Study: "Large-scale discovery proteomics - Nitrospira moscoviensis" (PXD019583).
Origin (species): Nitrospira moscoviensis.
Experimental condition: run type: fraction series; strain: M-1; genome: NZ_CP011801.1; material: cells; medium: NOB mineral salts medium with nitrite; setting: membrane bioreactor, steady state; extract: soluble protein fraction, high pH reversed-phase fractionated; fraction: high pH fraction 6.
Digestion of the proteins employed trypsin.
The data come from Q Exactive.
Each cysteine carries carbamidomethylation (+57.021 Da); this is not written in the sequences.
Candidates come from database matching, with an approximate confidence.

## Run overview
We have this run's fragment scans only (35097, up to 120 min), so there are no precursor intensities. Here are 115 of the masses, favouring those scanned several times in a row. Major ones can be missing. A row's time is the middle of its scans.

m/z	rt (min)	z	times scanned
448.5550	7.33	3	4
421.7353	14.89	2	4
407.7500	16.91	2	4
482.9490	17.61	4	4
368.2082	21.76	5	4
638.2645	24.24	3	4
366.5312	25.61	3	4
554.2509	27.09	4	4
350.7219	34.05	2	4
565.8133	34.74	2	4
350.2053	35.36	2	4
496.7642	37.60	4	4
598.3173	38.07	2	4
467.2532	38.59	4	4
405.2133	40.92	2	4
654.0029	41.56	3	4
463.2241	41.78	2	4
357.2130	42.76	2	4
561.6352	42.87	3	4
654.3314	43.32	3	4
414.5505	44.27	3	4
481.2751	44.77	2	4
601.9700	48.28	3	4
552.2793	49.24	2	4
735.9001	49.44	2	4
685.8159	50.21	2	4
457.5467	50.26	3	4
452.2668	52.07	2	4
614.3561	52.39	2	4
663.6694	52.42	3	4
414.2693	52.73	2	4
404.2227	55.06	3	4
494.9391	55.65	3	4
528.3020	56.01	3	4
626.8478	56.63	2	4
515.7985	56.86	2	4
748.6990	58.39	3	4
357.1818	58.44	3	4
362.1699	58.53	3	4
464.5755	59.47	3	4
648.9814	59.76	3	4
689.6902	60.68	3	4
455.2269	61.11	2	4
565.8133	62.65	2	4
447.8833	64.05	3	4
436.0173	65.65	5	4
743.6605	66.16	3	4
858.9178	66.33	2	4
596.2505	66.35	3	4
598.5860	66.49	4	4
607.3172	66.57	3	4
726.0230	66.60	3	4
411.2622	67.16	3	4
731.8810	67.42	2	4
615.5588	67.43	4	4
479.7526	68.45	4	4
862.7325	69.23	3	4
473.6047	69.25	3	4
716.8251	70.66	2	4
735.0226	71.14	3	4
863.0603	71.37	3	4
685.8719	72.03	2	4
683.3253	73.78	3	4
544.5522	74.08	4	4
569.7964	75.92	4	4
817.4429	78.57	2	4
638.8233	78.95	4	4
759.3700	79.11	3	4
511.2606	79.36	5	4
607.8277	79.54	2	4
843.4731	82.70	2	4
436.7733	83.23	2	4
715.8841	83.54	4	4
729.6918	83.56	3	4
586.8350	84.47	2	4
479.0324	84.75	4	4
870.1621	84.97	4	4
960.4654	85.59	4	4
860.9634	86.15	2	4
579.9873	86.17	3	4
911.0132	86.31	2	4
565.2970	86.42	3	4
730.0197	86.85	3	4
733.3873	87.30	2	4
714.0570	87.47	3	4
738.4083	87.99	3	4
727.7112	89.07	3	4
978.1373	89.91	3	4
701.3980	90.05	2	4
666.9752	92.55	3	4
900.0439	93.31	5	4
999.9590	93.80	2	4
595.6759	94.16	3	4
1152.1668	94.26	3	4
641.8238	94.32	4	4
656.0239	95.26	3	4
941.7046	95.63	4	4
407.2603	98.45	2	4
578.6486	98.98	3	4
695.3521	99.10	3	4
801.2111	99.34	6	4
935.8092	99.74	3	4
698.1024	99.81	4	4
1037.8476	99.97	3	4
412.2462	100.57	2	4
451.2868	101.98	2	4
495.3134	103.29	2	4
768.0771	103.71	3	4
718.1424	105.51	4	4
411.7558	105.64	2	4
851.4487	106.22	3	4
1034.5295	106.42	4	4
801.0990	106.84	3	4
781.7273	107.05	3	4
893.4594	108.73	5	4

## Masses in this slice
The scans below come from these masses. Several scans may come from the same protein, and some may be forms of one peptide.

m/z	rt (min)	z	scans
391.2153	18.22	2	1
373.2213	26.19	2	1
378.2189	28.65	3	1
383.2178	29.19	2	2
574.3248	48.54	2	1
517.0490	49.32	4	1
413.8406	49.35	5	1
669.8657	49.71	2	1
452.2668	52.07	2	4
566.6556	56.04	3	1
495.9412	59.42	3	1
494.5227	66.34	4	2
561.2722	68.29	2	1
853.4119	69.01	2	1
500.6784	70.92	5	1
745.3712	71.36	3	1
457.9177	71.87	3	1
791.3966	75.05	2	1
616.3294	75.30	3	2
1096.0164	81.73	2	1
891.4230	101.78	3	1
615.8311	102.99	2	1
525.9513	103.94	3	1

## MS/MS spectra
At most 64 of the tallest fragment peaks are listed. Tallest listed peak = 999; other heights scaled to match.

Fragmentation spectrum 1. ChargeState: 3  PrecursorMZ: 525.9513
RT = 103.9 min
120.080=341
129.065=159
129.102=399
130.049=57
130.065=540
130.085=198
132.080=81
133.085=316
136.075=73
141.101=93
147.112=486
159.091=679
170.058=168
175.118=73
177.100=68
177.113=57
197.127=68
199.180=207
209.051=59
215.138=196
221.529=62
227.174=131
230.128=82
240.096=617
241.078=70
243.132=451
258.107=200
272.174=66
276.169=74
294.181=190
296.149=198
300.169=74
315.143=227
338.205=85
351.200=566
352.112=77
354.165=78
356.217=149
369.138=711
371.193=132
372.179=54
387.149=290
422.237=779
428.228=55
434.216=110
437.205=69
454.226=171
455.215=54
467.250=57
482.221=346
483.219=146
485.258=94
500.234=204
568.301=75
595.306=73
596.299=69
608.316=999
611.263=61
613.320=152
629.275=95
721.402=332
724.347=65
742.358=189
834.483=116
Best match: EQEILELIWAGFK
Confidence in the match: 0.99
Protein: Transcriptional regulator, LuxR family (NITMOv2_4457, A0A0K2GIR6)
Fragment ions:
608.316: y5
422.237: y4
369.138: b3-H2O
159.091: imm W
240.096: b2-H2O
351.200: y3
147.112: y1
243.132: internal EI
129.102: y1-H2O
482.221: b4-H2O
120.080: imm F
721.402: y6
387.149: b3
315.143: internal WAG
199.180: internal IL-CO
500.234: b4
258.107: b2
130.085: y1-NH3
296.149: y5-NH3 2+
215.138: internal EI-CO
294.181: y2
742.358: b6
129.065: internal AG
613.320: b5
356.217: internal EIL
371.193: internal QEI
227.174: internal IL
834.483: y7
485.258: internal EILE
338.205: internal EIL-H2O
300.169: internal IW
276.169: y2-H2O
595.306: b5-H2O
241.078: b2-NH3
272.174: internal IW-CO
724.347: b6-H2O
428.228: internal IWAG

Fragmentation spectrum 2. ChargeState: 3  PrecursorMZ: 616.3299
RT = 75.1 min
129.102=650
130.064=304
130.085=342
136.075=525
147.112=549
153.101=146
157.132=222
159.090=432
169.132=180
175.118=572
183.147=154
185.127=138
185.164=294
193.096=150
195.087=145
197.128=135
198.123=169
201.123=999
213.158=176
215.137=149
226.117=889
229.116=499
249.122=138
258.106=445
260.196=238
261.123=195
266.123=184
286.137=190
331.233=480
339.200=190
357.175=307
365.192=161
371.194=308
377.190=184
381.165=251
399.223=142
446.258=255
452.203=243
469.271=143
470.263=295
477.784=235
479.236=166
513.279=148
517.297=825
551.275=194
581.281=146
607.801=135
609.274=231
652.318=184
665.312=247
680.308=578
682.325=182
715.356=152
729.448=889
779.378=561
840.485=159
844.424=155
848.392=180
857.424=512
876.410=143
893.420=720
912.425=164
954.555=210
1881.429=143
Best match: VEWGHAVNPQLVADALK
Confidence in the match: 0.99
Protein: Serine-glyoxylate transaminase (sgaA, A0A0K2GGS4)
Fragment ions:
201.123: a2
226.117: internal PQ
729.448: y7
517.297: y5
893.420: b8
129.102: y1-H2O
680.308: b6
779.378: b7
147.112: y1
229.116: b2
331.233: y3
258.106: internal ADA
159.090: imm W
130.085: y1-NH3
371.194: internal ADAL
357.175: internal VADA
185.164: internal LV-CO
446.258: y4
381.165: internal WGH
452.203: internal WGHA
260.196: y2
477.784: y9 2+
609.274: b5
157.132: internal AL-CO
954.555: y9
286.137: internal VAD
339.200: internal PQL
652.318: a6
266.123: internal GHA
213.158: internal LV
198.123: internal PQ-CO
365.192: internal GHAV
840.485: y8-NH3
581.281: a5
195.087: internal GH
469.271: y9-NH3 2+
399.223: internal LVAD
185.127: internal AL
607.801: b11-NH3 2+

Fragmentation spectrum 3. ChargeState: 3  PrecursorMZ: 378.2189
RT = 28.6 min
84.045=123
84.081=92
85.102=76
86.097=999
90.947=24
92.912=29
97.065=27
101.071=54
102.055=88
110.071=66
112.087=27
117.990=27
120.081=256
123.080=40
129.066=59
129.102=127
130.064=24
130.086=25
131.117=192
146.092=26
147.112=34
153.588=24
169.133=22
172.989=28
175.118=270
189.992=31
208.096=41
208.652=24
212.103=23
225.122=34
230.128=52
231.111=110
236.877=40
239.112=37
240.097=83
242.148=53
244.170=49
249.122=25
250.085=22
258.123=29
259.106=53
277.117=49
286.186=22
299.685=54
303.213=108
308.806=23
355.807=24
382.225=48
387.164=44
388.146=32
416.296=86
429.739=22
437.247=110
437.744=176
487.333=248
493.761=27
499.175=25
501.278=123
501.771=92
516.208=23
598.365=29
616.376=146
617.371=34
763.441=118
Best match: LQQFEALKR
Confidence in the match: 0.99
Protein: 3-deoxy-manno-octulosonate cytidylyltransferase (kdsB, A0A0K2GFS3)
Fragment ions:
86.097: imm L/I
175.118: y1
120.081: imm F
487.333: y4
437.744: y7-NH3 2+
616.376: y5
84.045: imm E-H2O
501.278: y8-H2O 2+
763.441: y6
437.247: y7-H2O 2+
303.213: y2
501.771: y8-NH3 2+
84.081: imm K-NH3
102.055: imm E
416.296: y3
299.685: y5-H2O 2+
101.071: imm Q
259.106: internal FE-H2O
242.148: b2
244.170: y4 2+
277.117: internal FE
382.225: y6 2+
225.122: b2-NH3
598.365: y5-H2O
112.087: imm R-NH3
249.122: internal FE-CO
208.652: y3 2+
286.186: y2-NH3

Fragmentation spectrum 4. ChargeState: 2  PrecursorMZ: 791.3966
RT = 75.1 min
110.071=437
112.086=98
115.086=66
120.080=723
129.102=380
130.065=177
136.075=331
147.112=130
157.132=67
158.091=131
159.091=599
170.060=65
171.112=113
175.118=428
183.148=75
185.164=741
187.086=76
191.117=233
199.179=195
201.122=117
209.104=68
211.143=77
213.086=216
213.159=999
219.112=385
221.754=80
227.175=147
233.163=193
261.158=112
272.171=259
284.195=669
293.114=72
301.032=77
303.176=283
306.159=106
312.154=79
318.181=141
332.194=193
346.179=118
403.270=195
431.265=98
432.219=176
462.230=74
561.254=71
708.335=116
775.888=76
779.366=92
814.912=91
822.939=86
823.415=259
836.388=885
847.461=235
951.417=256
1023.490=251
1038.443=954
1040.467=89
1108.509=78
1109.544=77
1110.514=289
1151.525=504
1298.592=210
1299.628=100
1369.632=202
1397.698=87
Best match: LVAFLSDGAFEEQR
Confidence in the match: 0.99
Protein: D-xylulose 5-phosphate/D-fructose 6-phosphate phosphoketolase (NITMOv2_3892, A0A0K2GHE8)
Fragment ions:
213.159: b2
1038.443: y9
836.388: y7
185.164: a2
120.080: imm F
284.195: b3
1151.525: y10
175.118: y1
219.112: internal AF
303.176: y2
951.417: y8
191.117: internal AF-CO
1298.592: y11
1369.632: y12
403.270: a4
332.194: internal AFL
233.163: internal FL-CO
432.219: y3
318.181: internal VAF
158.091: y1-NH3
201.122: internal LS
708.335: y5
171.112: internal VA
261.158: internal FL
112.086: imm R-NH3
431.265: b4
779.366: y6
561.254: y4

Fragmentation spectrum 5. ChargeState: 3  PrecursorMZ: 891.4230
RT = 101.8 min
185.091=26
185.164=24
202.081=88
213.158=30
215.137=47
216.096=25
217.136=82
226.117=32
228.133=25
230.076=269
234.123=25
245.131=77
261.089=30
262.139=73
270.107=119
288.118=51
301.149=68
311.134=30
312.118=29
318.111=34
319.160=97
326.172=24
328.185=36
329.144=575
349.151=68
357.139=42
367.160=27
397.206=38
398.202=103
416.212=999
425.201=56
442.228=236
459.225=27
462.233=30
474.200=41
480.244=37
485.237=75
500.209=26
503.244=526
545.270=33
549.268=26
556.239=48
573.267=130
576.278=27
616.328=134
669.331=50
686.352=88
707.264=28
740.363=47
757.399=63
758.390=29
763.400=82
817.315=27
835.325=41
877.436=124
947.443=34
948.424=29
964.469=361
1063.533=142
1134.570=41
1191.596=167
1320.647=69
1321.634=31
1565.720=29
Best match: NDVLMLASSGTGGM(ox)EGAVSNFLSPGDK as its M+2 isotope
Confidence in the match: 0.90
Protein: Serine-glyoxylate transaminase (sgaA, A0A0K2GGS4)
Fragment ions:
416.212: y4
329.144: b3
503.244: y5
964.469: y9
230.076: b2
442.228: b4
1191.596: y12
1063.533: y10
616.328: y6
573.267: b5
877.436: y8
270.107: internal PGD
398.202: y4-H2O
319.160: y3
686.352: b6
202.081: a2
763.400: y7
217.136: internal LM-CO
245.131: internal LM
485.237: y5-H2O
262.139: y2
1320.647: y13
301.149: a3
349.151: internal SNF
425.201: b4-NH3
669.331: b6-NH3
556.239: b5-NH3
740.363: b7-NH3
357.139: internal SPGD
1134.570: y11
328.185: internal DVL
947.443: y9-NH3
545.270: a5
462.233: internal SNFL
213.158: internal VL
311.134: b3-H2O
948.424: y20-H2O 2+
312.118: b3-NH3
459.225: internal DVLM
185.091: internal SP
228.133: internal GAV
216.096: internal GTG
185.164: internal VL-CO

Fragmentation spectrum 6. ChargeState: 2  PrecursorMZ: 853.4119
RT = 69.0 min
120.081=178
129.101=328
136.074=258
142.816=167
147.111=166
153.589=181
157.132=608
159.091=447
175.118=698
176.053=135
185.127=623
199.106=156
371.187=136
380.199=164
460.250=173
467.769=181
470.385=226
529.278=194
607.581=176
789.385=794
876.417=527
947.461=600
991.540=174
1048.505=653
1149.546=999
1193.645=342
Best match: ALEGWTTASPMTAVDR
Confidence in the match: 0.99
Protein: D-xylulose 5-phosphate/D-fructose 6-phosphate phosphoketolase (NITMOv2_3892, A0A0K2GHE8)
Fragment ions:
1149.546: y11
789.385: y7
175.118: y1
1048.505: y10
185.127: b2
157.132: a2
947.461: y9
876.417: y8
159.091: imm W
460.250: y4
371.187: b4

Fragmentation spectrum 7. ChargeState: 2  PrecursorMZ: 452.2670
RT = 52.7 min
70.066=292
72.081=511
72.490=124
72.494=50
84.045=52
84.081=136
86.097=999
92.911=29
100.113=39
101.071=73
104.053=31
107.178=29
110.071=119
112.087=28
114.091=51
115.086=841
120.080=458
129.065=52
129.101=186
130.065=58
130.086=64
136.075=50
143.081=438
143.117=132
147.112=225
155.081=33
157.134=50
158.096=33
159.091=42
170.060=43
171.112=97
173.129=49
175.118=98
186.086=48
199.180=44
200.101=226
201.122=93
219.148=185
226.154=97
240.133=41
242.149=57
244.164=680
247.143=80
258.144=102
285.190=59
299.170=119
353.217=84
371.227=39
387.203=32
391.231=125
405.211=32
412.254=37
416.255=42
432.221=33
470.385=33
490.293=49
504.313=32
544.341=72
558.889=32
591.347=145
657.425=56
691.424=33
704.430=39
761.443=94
Best match: AAGLSLFPK
Confidence in the match: 0.99
Protein: Serine-glyoxylate transaminase (sgaA, A0A0K2GGS4)
Fragment ions:
86.097: imm L/I
115.086: a2
244.164: y2
120.080: imm F
143.081: b2
70.066: imm P
200.101: b3
147.112: y1
129.101: y1-H2O
591.347: y5
84.081: imm K-NH3
143.117: internal GL-CO
391.231: y3
258.144: internal GLS
226.154: y2-H2O
171.112: internal GL
201.122: internal LS
101.071: internal AG-CO
130.086: y1-NH3
242.149: internal AGL
129.065: internal AG
173.129: internal LS-CO
240.133: internal GLS-H2O
371.227: internal GLSL
704.430: y6
504.313: y4

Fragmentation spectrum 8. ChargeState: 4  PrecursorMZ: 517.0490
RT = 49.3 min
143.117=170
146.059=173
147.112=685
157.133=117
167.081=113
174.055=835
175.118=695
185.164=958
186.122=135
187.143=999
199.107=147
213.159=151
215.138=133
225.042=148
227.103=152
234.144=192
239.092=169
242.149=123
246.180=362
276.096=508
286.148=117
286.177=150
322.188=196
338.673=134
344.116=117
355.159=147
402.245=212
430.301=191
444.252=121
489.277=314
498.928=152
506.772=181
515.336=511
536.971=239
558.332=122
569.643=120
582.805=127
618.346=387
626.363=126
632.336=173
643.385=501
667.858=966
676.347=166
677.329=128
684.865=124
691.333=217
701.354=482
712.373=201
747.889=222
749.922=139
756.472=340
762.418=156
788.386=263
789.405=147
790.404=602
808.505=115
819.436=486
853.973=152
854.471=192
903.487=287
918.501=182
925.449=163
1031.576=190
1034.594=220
Best match: LVYREELKPEQLHALVK
Confidence in the match: 0.99
Protein: Uncharacterized protein (NITMOv2_3422, A0A0K2GG25)
Fragment ions:
185.164: a2
147.112: y1
790.404: b6
618.346: y15 3+
246.180: y2
903.487: b7
1034.594: y9
322.188: internal LHA
430.301: y4
1031.576: b8
918.501: y15-NH3 2+
213.159: b2
355.159: internal PEQ
749.922: b12 2+
684.865: b11-NH3 2+
569.643: b14 3+
808.505: y7

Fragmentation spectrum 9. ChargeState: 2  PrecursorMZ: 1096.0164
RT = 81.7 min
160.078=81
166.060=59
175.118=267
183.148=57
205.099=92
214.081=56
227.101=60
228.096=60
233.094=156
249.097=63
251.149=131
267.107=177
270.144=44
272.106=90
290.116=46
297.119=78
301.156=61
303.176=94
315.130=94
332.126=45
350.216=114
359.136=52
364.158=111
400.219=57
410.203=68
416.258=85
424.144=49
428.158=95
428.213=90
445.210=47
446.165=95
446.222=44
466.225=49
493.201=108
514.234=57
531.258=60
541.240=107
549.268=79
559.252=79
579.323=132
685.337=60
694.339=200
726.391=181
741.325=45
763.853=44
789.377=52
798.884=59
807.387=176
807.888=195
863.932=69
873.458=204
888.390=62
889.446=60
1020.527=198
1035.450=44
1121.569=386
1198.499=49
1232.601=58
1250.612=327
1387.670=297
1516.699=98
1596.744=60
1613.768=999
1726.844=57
Best match: unidentified
Seems to contain ions of: MTGSSLPEHETFFFYLQR, charge 2, m/z 1095.51; its peaks: y1 175.118, b2 233.094, b3 290.116, y2 303.176, y4 579.323, y5 726.391, y6 873.458, y7 1020.527, y9 1250.612, y10 1387.670, y12 1613.768

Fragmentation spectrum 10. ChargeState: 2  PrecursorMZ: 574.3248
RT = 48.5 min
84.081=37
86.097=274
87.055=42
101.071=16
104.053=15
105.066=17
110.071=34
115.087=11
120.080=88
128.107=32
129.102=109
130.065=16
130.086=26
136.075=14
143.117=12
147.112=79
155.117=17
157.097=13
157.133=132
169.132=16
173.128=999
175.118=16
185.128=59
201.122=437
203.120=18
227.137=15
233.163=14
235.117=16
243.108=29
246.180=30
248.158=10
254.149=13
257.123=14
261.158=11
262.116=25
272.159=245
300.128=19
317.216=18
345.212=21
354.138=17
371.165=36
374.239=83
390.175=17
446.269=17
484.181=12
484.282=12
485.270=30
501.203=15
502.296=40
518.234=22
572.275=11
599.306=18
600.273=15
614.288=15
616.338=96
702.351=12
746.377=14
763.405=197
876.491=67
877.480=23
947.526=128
Best match: SIALFNQGAVK
Confidence in the match: 0.99
Protein: Oxygen sensor histidine kinase NreB (NITMOv2_4037, A0A0K2GHM4)
Fragment ions:
173.128: a2
201.122: b2
86.097: imm L/I
272.159: b3
763.405: y7
157.133: internal IA-CO
947.526: y9
129.102: y1-H2O
616.338: y6
120.080: imm F
374.239: y4
147.112: y1
876.491: y8
185.128: internal IA
87.055: imm N
502.296: y5
84.081: imm K-NH3
371.165: internal NQGA
246.180: y2
485.270: y5-NH3
243.108: internal NQ
130.086: y1-NH3
262.116: internal FN
300.128: internal NQG
317.216: y3
599.306: y6-NH3
390.175: internal FNQ
101.071: imm Q
746.377: y7-NH3
257.123: internal QGA
233.163: internal LF-CO
254.149: b3-H2O
261.158: internal LF

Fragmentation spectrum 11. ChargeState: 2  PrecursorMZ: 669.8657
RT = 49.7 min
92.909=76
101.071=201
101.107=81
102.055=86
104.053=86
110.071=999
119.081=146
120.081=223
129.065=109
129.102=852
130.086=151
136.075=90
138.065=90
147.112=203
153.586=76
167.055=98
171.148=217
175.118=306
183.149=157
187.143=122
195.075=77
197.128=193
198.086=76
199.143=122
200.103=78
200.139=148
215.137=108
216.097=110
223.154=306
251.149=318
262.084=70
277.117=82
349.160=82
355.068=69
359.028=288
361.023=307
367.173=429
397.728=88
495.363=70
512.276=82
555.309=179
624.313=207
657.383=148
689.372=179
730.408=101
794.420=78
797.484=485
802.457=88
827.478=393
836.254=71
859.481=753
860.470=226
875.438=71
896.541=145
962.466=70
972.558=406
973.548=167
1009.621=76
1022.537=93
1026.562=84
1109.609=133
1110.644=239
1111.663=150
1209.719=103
Best match: TQHLGLGLVNMR
Confidence in the match: 0.99
Protein: Oxygen sensor histidine kinase NreB (NITMOv2_4037, A0A0K2GHM4)
Fragment ions:
110.071: imm H
859.481: y8
367.173: b3
972.558: y9
175.118: y1
101.071: imm Q
689.372: y6
555.309: y10 2+
1109.609: y10
802.457: y7
104.053: imm M
349.160: b3-H2O

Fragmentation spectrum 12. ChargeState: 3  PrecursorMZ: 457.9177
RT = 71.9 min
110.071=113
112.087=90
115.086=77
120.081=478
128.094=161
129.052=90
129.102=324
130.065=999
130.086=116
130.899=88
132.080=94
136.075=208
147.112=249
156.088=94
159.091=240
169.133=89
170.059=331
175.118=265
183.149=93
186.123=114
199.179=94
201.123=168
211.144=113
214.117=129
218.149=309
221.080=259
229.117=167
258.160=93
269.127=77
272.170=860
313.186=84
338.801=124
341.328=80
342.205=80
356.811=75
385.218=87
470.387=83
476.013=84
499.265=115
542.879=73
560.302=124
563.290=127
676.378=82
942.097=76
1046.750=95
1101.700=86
Best match: unknown

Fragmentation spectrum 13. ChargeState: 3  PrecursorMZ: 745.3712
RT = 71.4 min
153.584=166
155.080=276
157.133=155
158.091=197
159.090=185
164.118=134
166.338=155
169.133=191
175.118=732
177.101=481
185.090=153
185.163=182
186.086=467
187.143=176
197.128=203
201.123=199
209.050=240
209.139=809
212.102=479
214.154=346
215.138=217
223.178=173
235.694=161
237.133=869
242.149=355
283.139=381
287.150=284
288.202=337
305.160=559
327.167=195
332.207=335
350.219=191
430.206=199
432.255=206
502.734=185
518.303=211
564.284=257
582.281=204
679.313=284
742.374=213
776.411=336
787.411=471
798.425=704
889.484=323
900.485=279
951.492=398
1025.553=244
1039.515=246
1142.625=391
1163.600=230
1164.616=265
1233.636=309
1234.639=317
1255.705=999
Best match: GAGFPGEGTNLAHNLPLMANPR
Confidence in the match: 0.90
Protein: D-xylulose 5-phosphate/D-fructose 6-phosphate phosphoketolase (NITMOv2_3892, A0A0K2GHE8)
Fragment ions:
175.118: y1
798.425: y7
186.086: b3
1234.639: y11 isotope
1233.636: y11
1025.553: y9
430.206: b5
158.091: a3

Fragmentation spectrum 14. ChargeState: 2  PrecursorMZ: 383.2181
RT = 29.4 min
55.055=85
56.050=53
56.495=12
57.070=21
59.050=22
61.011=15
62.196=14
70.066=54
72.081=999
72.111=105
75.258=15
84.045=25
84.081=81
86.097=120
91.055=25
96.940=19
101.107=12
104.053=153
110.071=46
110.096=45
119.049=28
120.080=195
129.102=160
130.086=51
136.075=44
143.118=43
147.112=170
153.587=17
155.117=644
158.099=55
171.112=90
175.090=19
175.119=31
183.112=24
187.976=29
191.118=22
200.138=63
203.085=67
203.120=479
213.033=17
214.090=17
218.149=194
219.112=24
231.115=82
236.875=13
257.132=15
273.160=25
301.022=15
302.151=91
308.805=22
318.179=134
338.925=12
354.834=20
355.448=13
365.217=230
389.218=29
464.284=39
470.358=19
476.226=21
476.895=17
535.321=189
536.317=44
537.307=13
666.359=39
Best match: VMAVFAK
Confidence in the match: 0.99
Protein: Protein-export membrane protein SecF (secF, A0A0K2GGR1)
Fragment ions:
72.081: imm V
203.120: a2
365.217: y3
120.080: imm F
218.149: y2
535.321: y5
147.112: y1
129.102: y1-H2O
104.053: imm M
318.179: internal AVF
302.151: b3
171.112: internal AV
231.115: b2
84.081: imm K-NH3
203.085: internal MA
200.138: y2-H2O
130.086: y1-NH3
143.118: internal AV-CO
464.284: y4
666.359: y6
389.218: internal AVFA
219.112: internal FA
191.118: internal FA-CO
175.090: internal MA-CO
101.107: imm K

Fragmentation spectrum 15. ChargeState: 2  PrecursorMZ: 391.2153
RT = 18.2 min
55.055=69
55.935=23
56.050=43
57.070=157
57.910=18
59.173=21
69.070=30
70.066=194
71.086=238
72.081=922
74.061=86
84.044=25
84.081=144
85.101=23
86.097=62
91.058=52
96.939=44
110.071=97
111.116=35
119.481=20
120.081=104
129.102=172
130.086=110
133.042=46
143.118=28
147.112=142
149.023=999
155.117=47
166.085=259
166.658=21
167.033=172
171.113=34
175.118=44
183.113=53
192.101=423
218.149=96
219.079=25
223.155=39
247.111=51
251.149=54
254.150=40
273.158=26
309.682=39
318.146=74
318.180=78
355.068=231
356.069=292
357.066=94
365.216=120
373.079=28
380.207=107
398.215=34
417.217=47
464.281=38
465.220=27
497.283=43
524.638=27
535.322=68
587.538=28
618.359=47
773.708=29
Against scan 14, the neutral mass is about 15.99 Da heavier. Shared peaks include scan 14's y1, y2, y3, y4 and y5. Shifted by that mass: scan 14's b2 to 247.111, b3 to 318.146.
Best match: VM(ox)AVFAK
Confidence in the match: 0.99
Protein: Protein-export membrane protein SecF (secF, A0A0K2GGR1)
Fragment ions:
72.081: imm V
129.102: y1-H2O
84.081: imm K-NH3
147.112: y1
365.216: y3
130.086: y1-NH3
120.081: imm F
218.149: y2
318.180: internal AVF
318.146: b3
535.322: y5
183.113: b2-CH4SO
247.111: b2
417.217: b4
618.359: y6-CH4SO
254.150: b3-CH4SO
464.281: y4

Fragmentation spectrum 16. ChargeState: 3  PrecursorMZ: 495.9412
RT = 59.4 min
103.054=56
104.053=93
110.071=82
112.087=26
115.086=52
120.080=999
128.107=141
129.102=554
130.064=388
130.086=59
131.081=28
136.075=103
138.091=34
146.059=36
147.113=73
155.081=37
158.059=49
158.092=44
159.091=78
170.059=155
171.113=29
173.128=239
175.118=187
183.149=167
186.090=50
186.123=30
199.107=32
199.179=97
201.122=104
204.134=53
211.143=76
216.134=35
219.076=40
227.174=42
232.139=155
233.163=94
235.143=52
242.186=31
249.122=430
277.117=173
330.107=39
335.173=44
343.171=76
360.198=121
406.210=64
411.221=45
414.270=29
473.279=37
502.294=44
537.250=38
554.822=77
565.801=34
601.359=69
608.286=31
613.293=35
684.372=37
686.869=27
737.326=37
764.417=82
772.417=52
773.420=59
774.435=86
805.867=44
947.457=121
Best match: VTPLKPLEAMAMGK
Confidence in the match: 0.90
Protein: Glycosyl transferase, group 1 (NITMOv2_3379, A0A0K2GFP0)
Fragment ions:
129.102: y1-H2O
173.128: a2
947.457: y9
201.122: b2
104.053: imm M
147.113: y1
406.210: y4
130.086: y1-NH3
204.134: y2
335.173: y3
537.250: y5
737.326: y7
608.286: y6
186.123: y2-H2O

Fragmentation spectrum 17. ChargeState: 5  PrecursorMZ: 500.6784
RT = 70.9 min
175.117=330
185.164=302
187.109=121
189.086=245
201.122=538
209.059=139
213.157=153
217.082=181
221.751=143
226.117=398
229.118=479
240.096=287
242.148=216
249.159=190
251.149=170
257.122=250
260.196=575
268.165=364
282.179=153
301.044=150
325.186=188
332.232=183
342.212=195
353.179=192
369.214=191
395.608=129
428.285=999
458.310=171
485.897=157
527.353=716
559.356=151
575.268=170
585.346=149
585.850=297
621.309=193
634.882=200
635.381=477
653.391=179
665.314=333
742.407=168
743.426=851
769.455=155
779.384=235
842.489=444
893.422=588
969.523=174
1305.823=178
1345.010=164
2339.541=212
Relative to scan 2, the neutral mass is about 652.39 Da heavier. The peaks in common include scan 2's b2, b7, b8 and y2.
Best match: VEWGHAVNPQLVADALKKDPAIK
Confidence in the match: 0.90
Protein: Serine-glyoxylate transaminase (sgaA, A0A0K2GGS4)
Fragment ions:
428.285: y4
893.422: b8
260.196: y2
201.122: a2
229.118: b2
779.384: b7
634.882: y12 2+
653.391: y6-H2O
282.179: internal PAI
585.346: y11 2+

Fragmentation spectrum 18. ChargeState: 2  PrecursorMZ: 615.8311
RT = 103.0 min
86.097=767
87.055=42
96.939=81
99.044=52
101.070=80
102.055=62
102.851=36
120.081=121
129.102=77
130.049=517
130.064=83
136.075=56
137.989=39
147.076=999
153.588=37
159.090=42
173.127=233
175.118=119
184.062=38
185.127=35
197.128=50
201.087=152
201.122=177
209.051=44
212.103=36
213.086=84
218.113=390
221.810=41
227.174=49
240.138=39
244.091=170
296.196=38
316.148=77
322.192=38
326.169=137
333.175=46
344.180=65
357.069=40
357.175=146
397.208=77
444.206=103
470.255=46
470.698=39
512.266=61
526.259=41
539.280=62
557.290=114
Best match: SLDQLIETLAQ
Confidence in the match: 0.99
Protein: Chlorite dismutase (cld1, A0A0K2GA28)
Fragment ions:
147.076: y1
86.097: imm L/I
130.049: y1-NH3
218.113: y2
173.127: a2
201.122: b2
244.091: internal DQ
201.087: y2-NH3
357.175: internal LDQ
326.169: internal IET-H2O
557.290: b5
444.206: b4
101.070: imm Q
316.148: b3
344.180: internal IET
539.280: b5-H2O
102.055: imm E
227.174: internal LI
470.255: internal LDQL
185.127: internal LA

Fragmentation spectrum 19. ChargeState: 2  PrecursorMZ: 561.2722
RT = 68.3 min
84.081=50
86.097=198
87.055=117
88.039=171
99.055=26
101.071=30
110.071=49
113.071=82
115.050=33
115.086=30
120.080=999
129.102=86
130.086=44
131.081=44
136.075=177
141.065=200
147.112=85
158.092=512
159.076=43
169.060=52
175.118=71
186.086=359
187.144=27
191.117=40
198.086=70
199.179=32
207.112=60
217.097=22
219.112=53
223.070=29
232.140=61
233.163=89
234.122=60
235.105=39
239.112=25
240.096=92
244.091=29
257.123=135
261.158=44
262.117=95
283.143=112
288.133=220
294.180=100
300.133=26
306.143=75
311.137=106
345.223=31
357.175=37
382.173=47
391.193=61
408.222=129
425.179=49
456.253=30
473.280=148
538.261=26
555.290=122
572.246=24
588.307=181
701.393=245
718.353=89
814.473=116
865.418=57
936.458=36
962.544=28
Best match: NAAFYFNFK
Confidence in the match: 0.99
Protein: Serine-glyoxylate transaminase (sgaA, A0A0K2GGS4)
Fragment ions:
120.080: imm F
158.092: a2
186.086: b2
136.075: imm Y
257.123: b3
408.222: y3
555.290: y4
87.055: a1
283.143: internal FY-CO
311.137: internal FY
294.180: y2
262.117: internal FN
240.096: b3-NH3
718.353: y5
129.102: y1-H2O
147.112: y1
391.193: y3-NH3
234.122: internal FN-CO
865.418: y6
219.112: internal AF
169.060: b2-NH3
84.081: imm K-NH3
425.179: internal YFN
382.173: internal AFY
130.086: y1-NH3
191.117: internal AF-CO
936.458: y7
538.261: y4-NH3
239.112: b3-H2O
572.246: internal FYFN
Probably mixed in: ASFLLDQLGR, charge 2, m/z 560.31; its peaks: b2 159.076, y1 175.118, y2 232.140, b3 306.143, y3 345.223, y4 473.280, y5 588.307, y6 701.393, y7 814.473

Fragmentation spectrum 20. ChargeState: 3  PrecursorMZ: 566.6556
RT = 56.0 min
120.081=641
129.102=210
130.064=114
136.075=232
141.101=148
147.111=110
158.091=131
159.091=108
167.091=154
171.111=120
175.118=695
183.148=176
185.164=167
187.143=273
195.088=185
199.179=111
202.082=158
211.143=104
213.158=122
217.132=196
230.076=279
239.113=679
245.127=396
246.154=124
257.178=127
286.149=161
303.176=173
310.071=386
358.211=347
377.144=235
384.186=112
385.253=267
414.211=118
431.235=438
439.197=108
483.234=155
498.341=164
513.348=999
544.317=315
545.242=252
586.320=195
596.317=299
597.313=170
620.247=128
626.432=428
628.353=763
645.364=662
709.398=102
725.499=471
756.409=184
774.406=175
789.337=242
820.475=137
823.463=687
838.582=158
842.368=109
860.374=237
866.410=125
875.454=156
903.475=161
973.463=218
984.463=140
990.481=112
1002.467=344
Best match: APSESGPYAIVIPIRK
Confidence in the match: 0.90
Protein: Chlorite dismutase (cld1, A0A0K2GA28)
Fragment ions:
513.348: y4
725.499: y6
626.432: y5
789.337: b8
860.374: b9
136.075: imm Y
973.463: b10
129.102: y1-H2O
838.582: y7
141.101: a2
257.178: y4 2+
147.111: y1
842.368: b9-H2O
Probably mixed in: THPFLIDTETLQQR, charge 3, m/z 566.96; its peaks: y1 175.118, b2 239.113, y2 303.176, y3 431.235, b4 483.234, y4 544.317, b5 596.317, y5 645.364, b6 709.398, y6 774.406, y7 875.454, y8 990.481

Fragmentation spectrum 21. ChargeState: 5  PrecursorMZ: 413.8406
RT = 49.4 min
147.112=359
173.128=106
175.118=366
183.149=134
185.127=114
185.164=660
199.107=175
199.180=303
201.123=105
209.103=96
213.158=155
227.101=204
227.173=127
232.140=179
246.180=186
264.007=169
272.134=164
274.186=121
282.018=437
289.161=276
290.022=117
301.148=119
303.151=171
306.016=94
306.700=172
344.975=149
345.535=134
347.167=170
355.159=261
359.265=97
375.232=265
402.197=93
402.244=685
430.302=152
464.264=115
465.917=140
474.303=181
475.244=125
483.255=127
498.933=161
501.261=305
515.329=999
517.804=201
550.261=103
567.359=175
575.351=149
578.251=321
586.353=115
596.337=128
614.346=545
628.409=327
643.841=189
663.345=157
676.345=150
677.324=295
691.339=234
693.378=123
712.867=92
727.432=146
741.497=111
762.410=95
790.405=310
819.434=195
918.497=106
Same neutral mass as scan 8, in a different charge state and at about the same time. The peaks in common include scan 8's b2, b6, y1, y2 and y4.
Best match: LVYREELKPEQLHALVK
Confidence in the match: 0.99
Protein: Uncharacterized protein (NITMOv2_3422, A0A0K2GG25)
Fragment ions:
185.164: a2
147.112: y1
790.405: b6
517.804: y9 2+
246.180: y2
567.359: y5
213.158: b2
430.302: y4
345.535: y9 3+
693.378: b11 2+
918.497: y15-NH3 2+
359.265: y3
762.410: a6
Probably mixed in: KGDTVLILINR, charge 3, m/z 414.59; its peaks: y1 175.118, y2 289.161, b3 301.148, b4 402.197, y3 402.244, b5 501.261, y4 515.329, b6 614.346, y5 628.409, b7 727.432, y6 741.497

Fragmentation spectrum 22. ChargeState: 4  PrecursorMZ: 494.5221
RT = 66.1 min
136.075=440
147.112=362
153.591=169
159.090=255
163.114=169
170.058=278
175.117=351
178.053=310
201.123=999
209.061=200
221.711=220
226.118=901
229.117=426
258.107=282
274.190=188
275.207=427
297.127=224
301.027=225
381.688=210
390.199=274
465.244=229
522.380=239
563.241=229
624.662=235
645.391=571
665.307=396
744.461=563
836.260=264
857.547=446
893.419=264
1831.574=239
Against scan 2, this peptide measures about 128.09 Da heavier. Shared peaks include scan 2's b2, b8 and y1. Shifted by that mass: scan 2's y5 to 645.391 (y6 here), y7 to 857.547 (y8 here).
Best match: VEWGHAVNPQLVADALKK
Confidence in the match: 0.90
Protein: Serine-glyoxylate transaminase (sgaA, A0A0K2GGS4)
Fragment ions:
201.123: a2
226.118: internal PQ
645.391: y6
744.461: y7
857.547: y8
275.207: y2
229.117: b2
147.112: y1
258.107: internal ADA
390.199: b7 2+
893.419: b8
159.090: imm W

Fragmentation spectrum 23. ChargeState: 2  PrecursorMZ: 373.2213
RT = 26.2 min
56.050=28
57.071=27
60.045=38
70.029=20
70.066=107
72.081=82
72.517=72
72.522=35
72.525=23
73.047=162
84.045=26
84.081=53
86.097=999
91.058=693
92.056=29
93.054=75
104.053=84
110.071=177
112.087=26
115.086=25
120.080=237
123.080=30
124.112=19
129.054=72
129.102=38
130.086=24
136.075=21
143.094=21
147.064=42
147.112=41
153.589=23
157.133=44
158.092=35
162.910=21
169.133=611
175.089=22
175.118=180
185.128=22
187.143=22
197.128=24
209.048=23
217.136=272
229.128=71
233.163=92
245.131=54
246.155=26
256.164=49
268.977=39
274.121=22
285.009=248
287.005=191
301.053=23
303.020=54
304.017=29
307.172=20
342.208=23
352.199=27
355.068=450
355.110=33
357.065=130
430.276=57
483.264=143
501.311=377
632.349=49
Best match: LMAALAR
Confidence in the match: 0.99
Protein: Glycosyl transferase, group 1 (NITMOv2_3379, A0A0K2GFP0)
Fragment ions:
86.097: imm L/I
501.311: y5
217.136: a2
175.118: y1
104.053: imm M
229.128: y2-NH3
430.276: y4
245.131: b2
632.349: y6
256.164: internal AAL
158.092: y1-NH3
246.155: y2
112.087: imm R-NH3
342.208: y3-NH3
274.121: internal MAA

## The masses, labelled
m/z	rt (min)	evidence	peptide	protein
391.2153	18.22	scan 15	VM(ox)AVFAK	secF
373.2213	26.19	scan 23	LMAALAR	Glycosyl transferase, group 1 (A0A0K2GFP0)
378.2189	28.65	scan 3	LQQFEALKR	kdsB
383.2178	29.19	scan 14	VMAVFAK	secF
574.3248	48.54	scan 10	SIALFNQGAVK	Oxygen sensor histidine kinase NreB (A0A0K2GHM4)
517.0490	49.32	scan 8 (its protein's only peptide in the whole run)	LVYREELKPEQLHALVK	Uncharacterized protein (A0A0K2GG25) (rests on one peptide)
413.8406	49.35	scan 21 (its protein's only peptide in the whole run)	LVYREELKPEQLHALVK	Uncharacterized protein (A0A0K2GG25) (rests on one peptide)
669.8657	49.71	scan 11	TQHLGLGLVNMR	Oxygen sensor histidine kinase NreB (A0A0K2GHM4)
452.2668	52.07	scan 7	AAGLSLFPK	sgaA
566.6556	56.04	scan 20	APSESGPYAIVIPIRK	cld1
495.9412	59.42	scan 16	VTPLKPLEAMAMGK	Glycosyl transferase, group 1 (A0A0K2GFP0)
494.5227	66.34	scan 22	VEWGHAVNPQLVADALKK	sgaA
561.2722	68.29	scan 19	NAAFYFNFK	sgaA
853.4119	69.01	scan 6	ALEGWTTASPMTAVDR	D-xylulose 5-phosphate/D-fructose 6-phosphate phosphoketolase (A0A0K2GHE8)
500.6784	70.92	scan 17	VEWGHAVNPQLVADALKKDPAIK	sgaA
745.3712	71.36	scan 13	GAGFPGEGTNLAHNLPLMANPR	D-xylulose 5-phosphate/D-fructose 6-phosphate phosphoketolase (A0A0K2GHE8)
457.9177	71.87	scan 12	not assigned	-
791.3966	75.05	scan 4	LVAFLSDGAFEEQR	D-xylulose 5-phosphate/D-fructose 6-phosphate phosphoketolase (A0A0K2GHE8)
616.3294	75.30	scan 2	VEWGHAVNPQLVADALK	sgaA
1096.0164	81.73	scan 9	not assigned	-
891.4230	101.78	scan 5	NDVLMLASSGTGGM(ox)EGAVSNFLSPGDK as its M+2 isotope	sgaA
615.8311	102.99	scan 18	SLDQLIETLAQ	cld1
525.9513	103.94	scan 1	EQEILELIWAGFK	Transcriptional regulator, LuxR family (A0A0K2GIR6)

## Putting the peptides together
- Scans 2, 5, 7, 17, 19 and 22: 6 peptides of Serine-glyoxylate transaminase (sgaA, A0A0K2GGS4). These scans cover residues 53-79, 108-130, 217-225 and 280-288 of its 380 residues.
- Scans 4, 6 and 13: 3 peptides of D-xylulose 5-phosphate/D-fructose 6-phosphate phosphoketolase (NITMOv2_3892, A0A0K2GHE8). These scans cover residues 224-237, 341-362 and 433-448 of its 822 residues.
- Scans 10 and 11: 2 peptides of Oxygen sensor histidine kinase NreB (NITMOv2_4037, A0A0K2GHM4). These scans cover residues 176-186 and 451-462 of its 504 residues.
- Scans 16 and 23: 2 peptides of Glycosyl transferase, group 1 (NITMOv2_3379, A0A0K2GFP0). These scans cover residues 97-103 and 326-339 of its 431 residues.
- Scans 18 and 20: 2 peptides of Chlorite dismutase (cld1, A0A0K2GA28). These scans cover residues 185-200 and 287-297 of its 297 residues.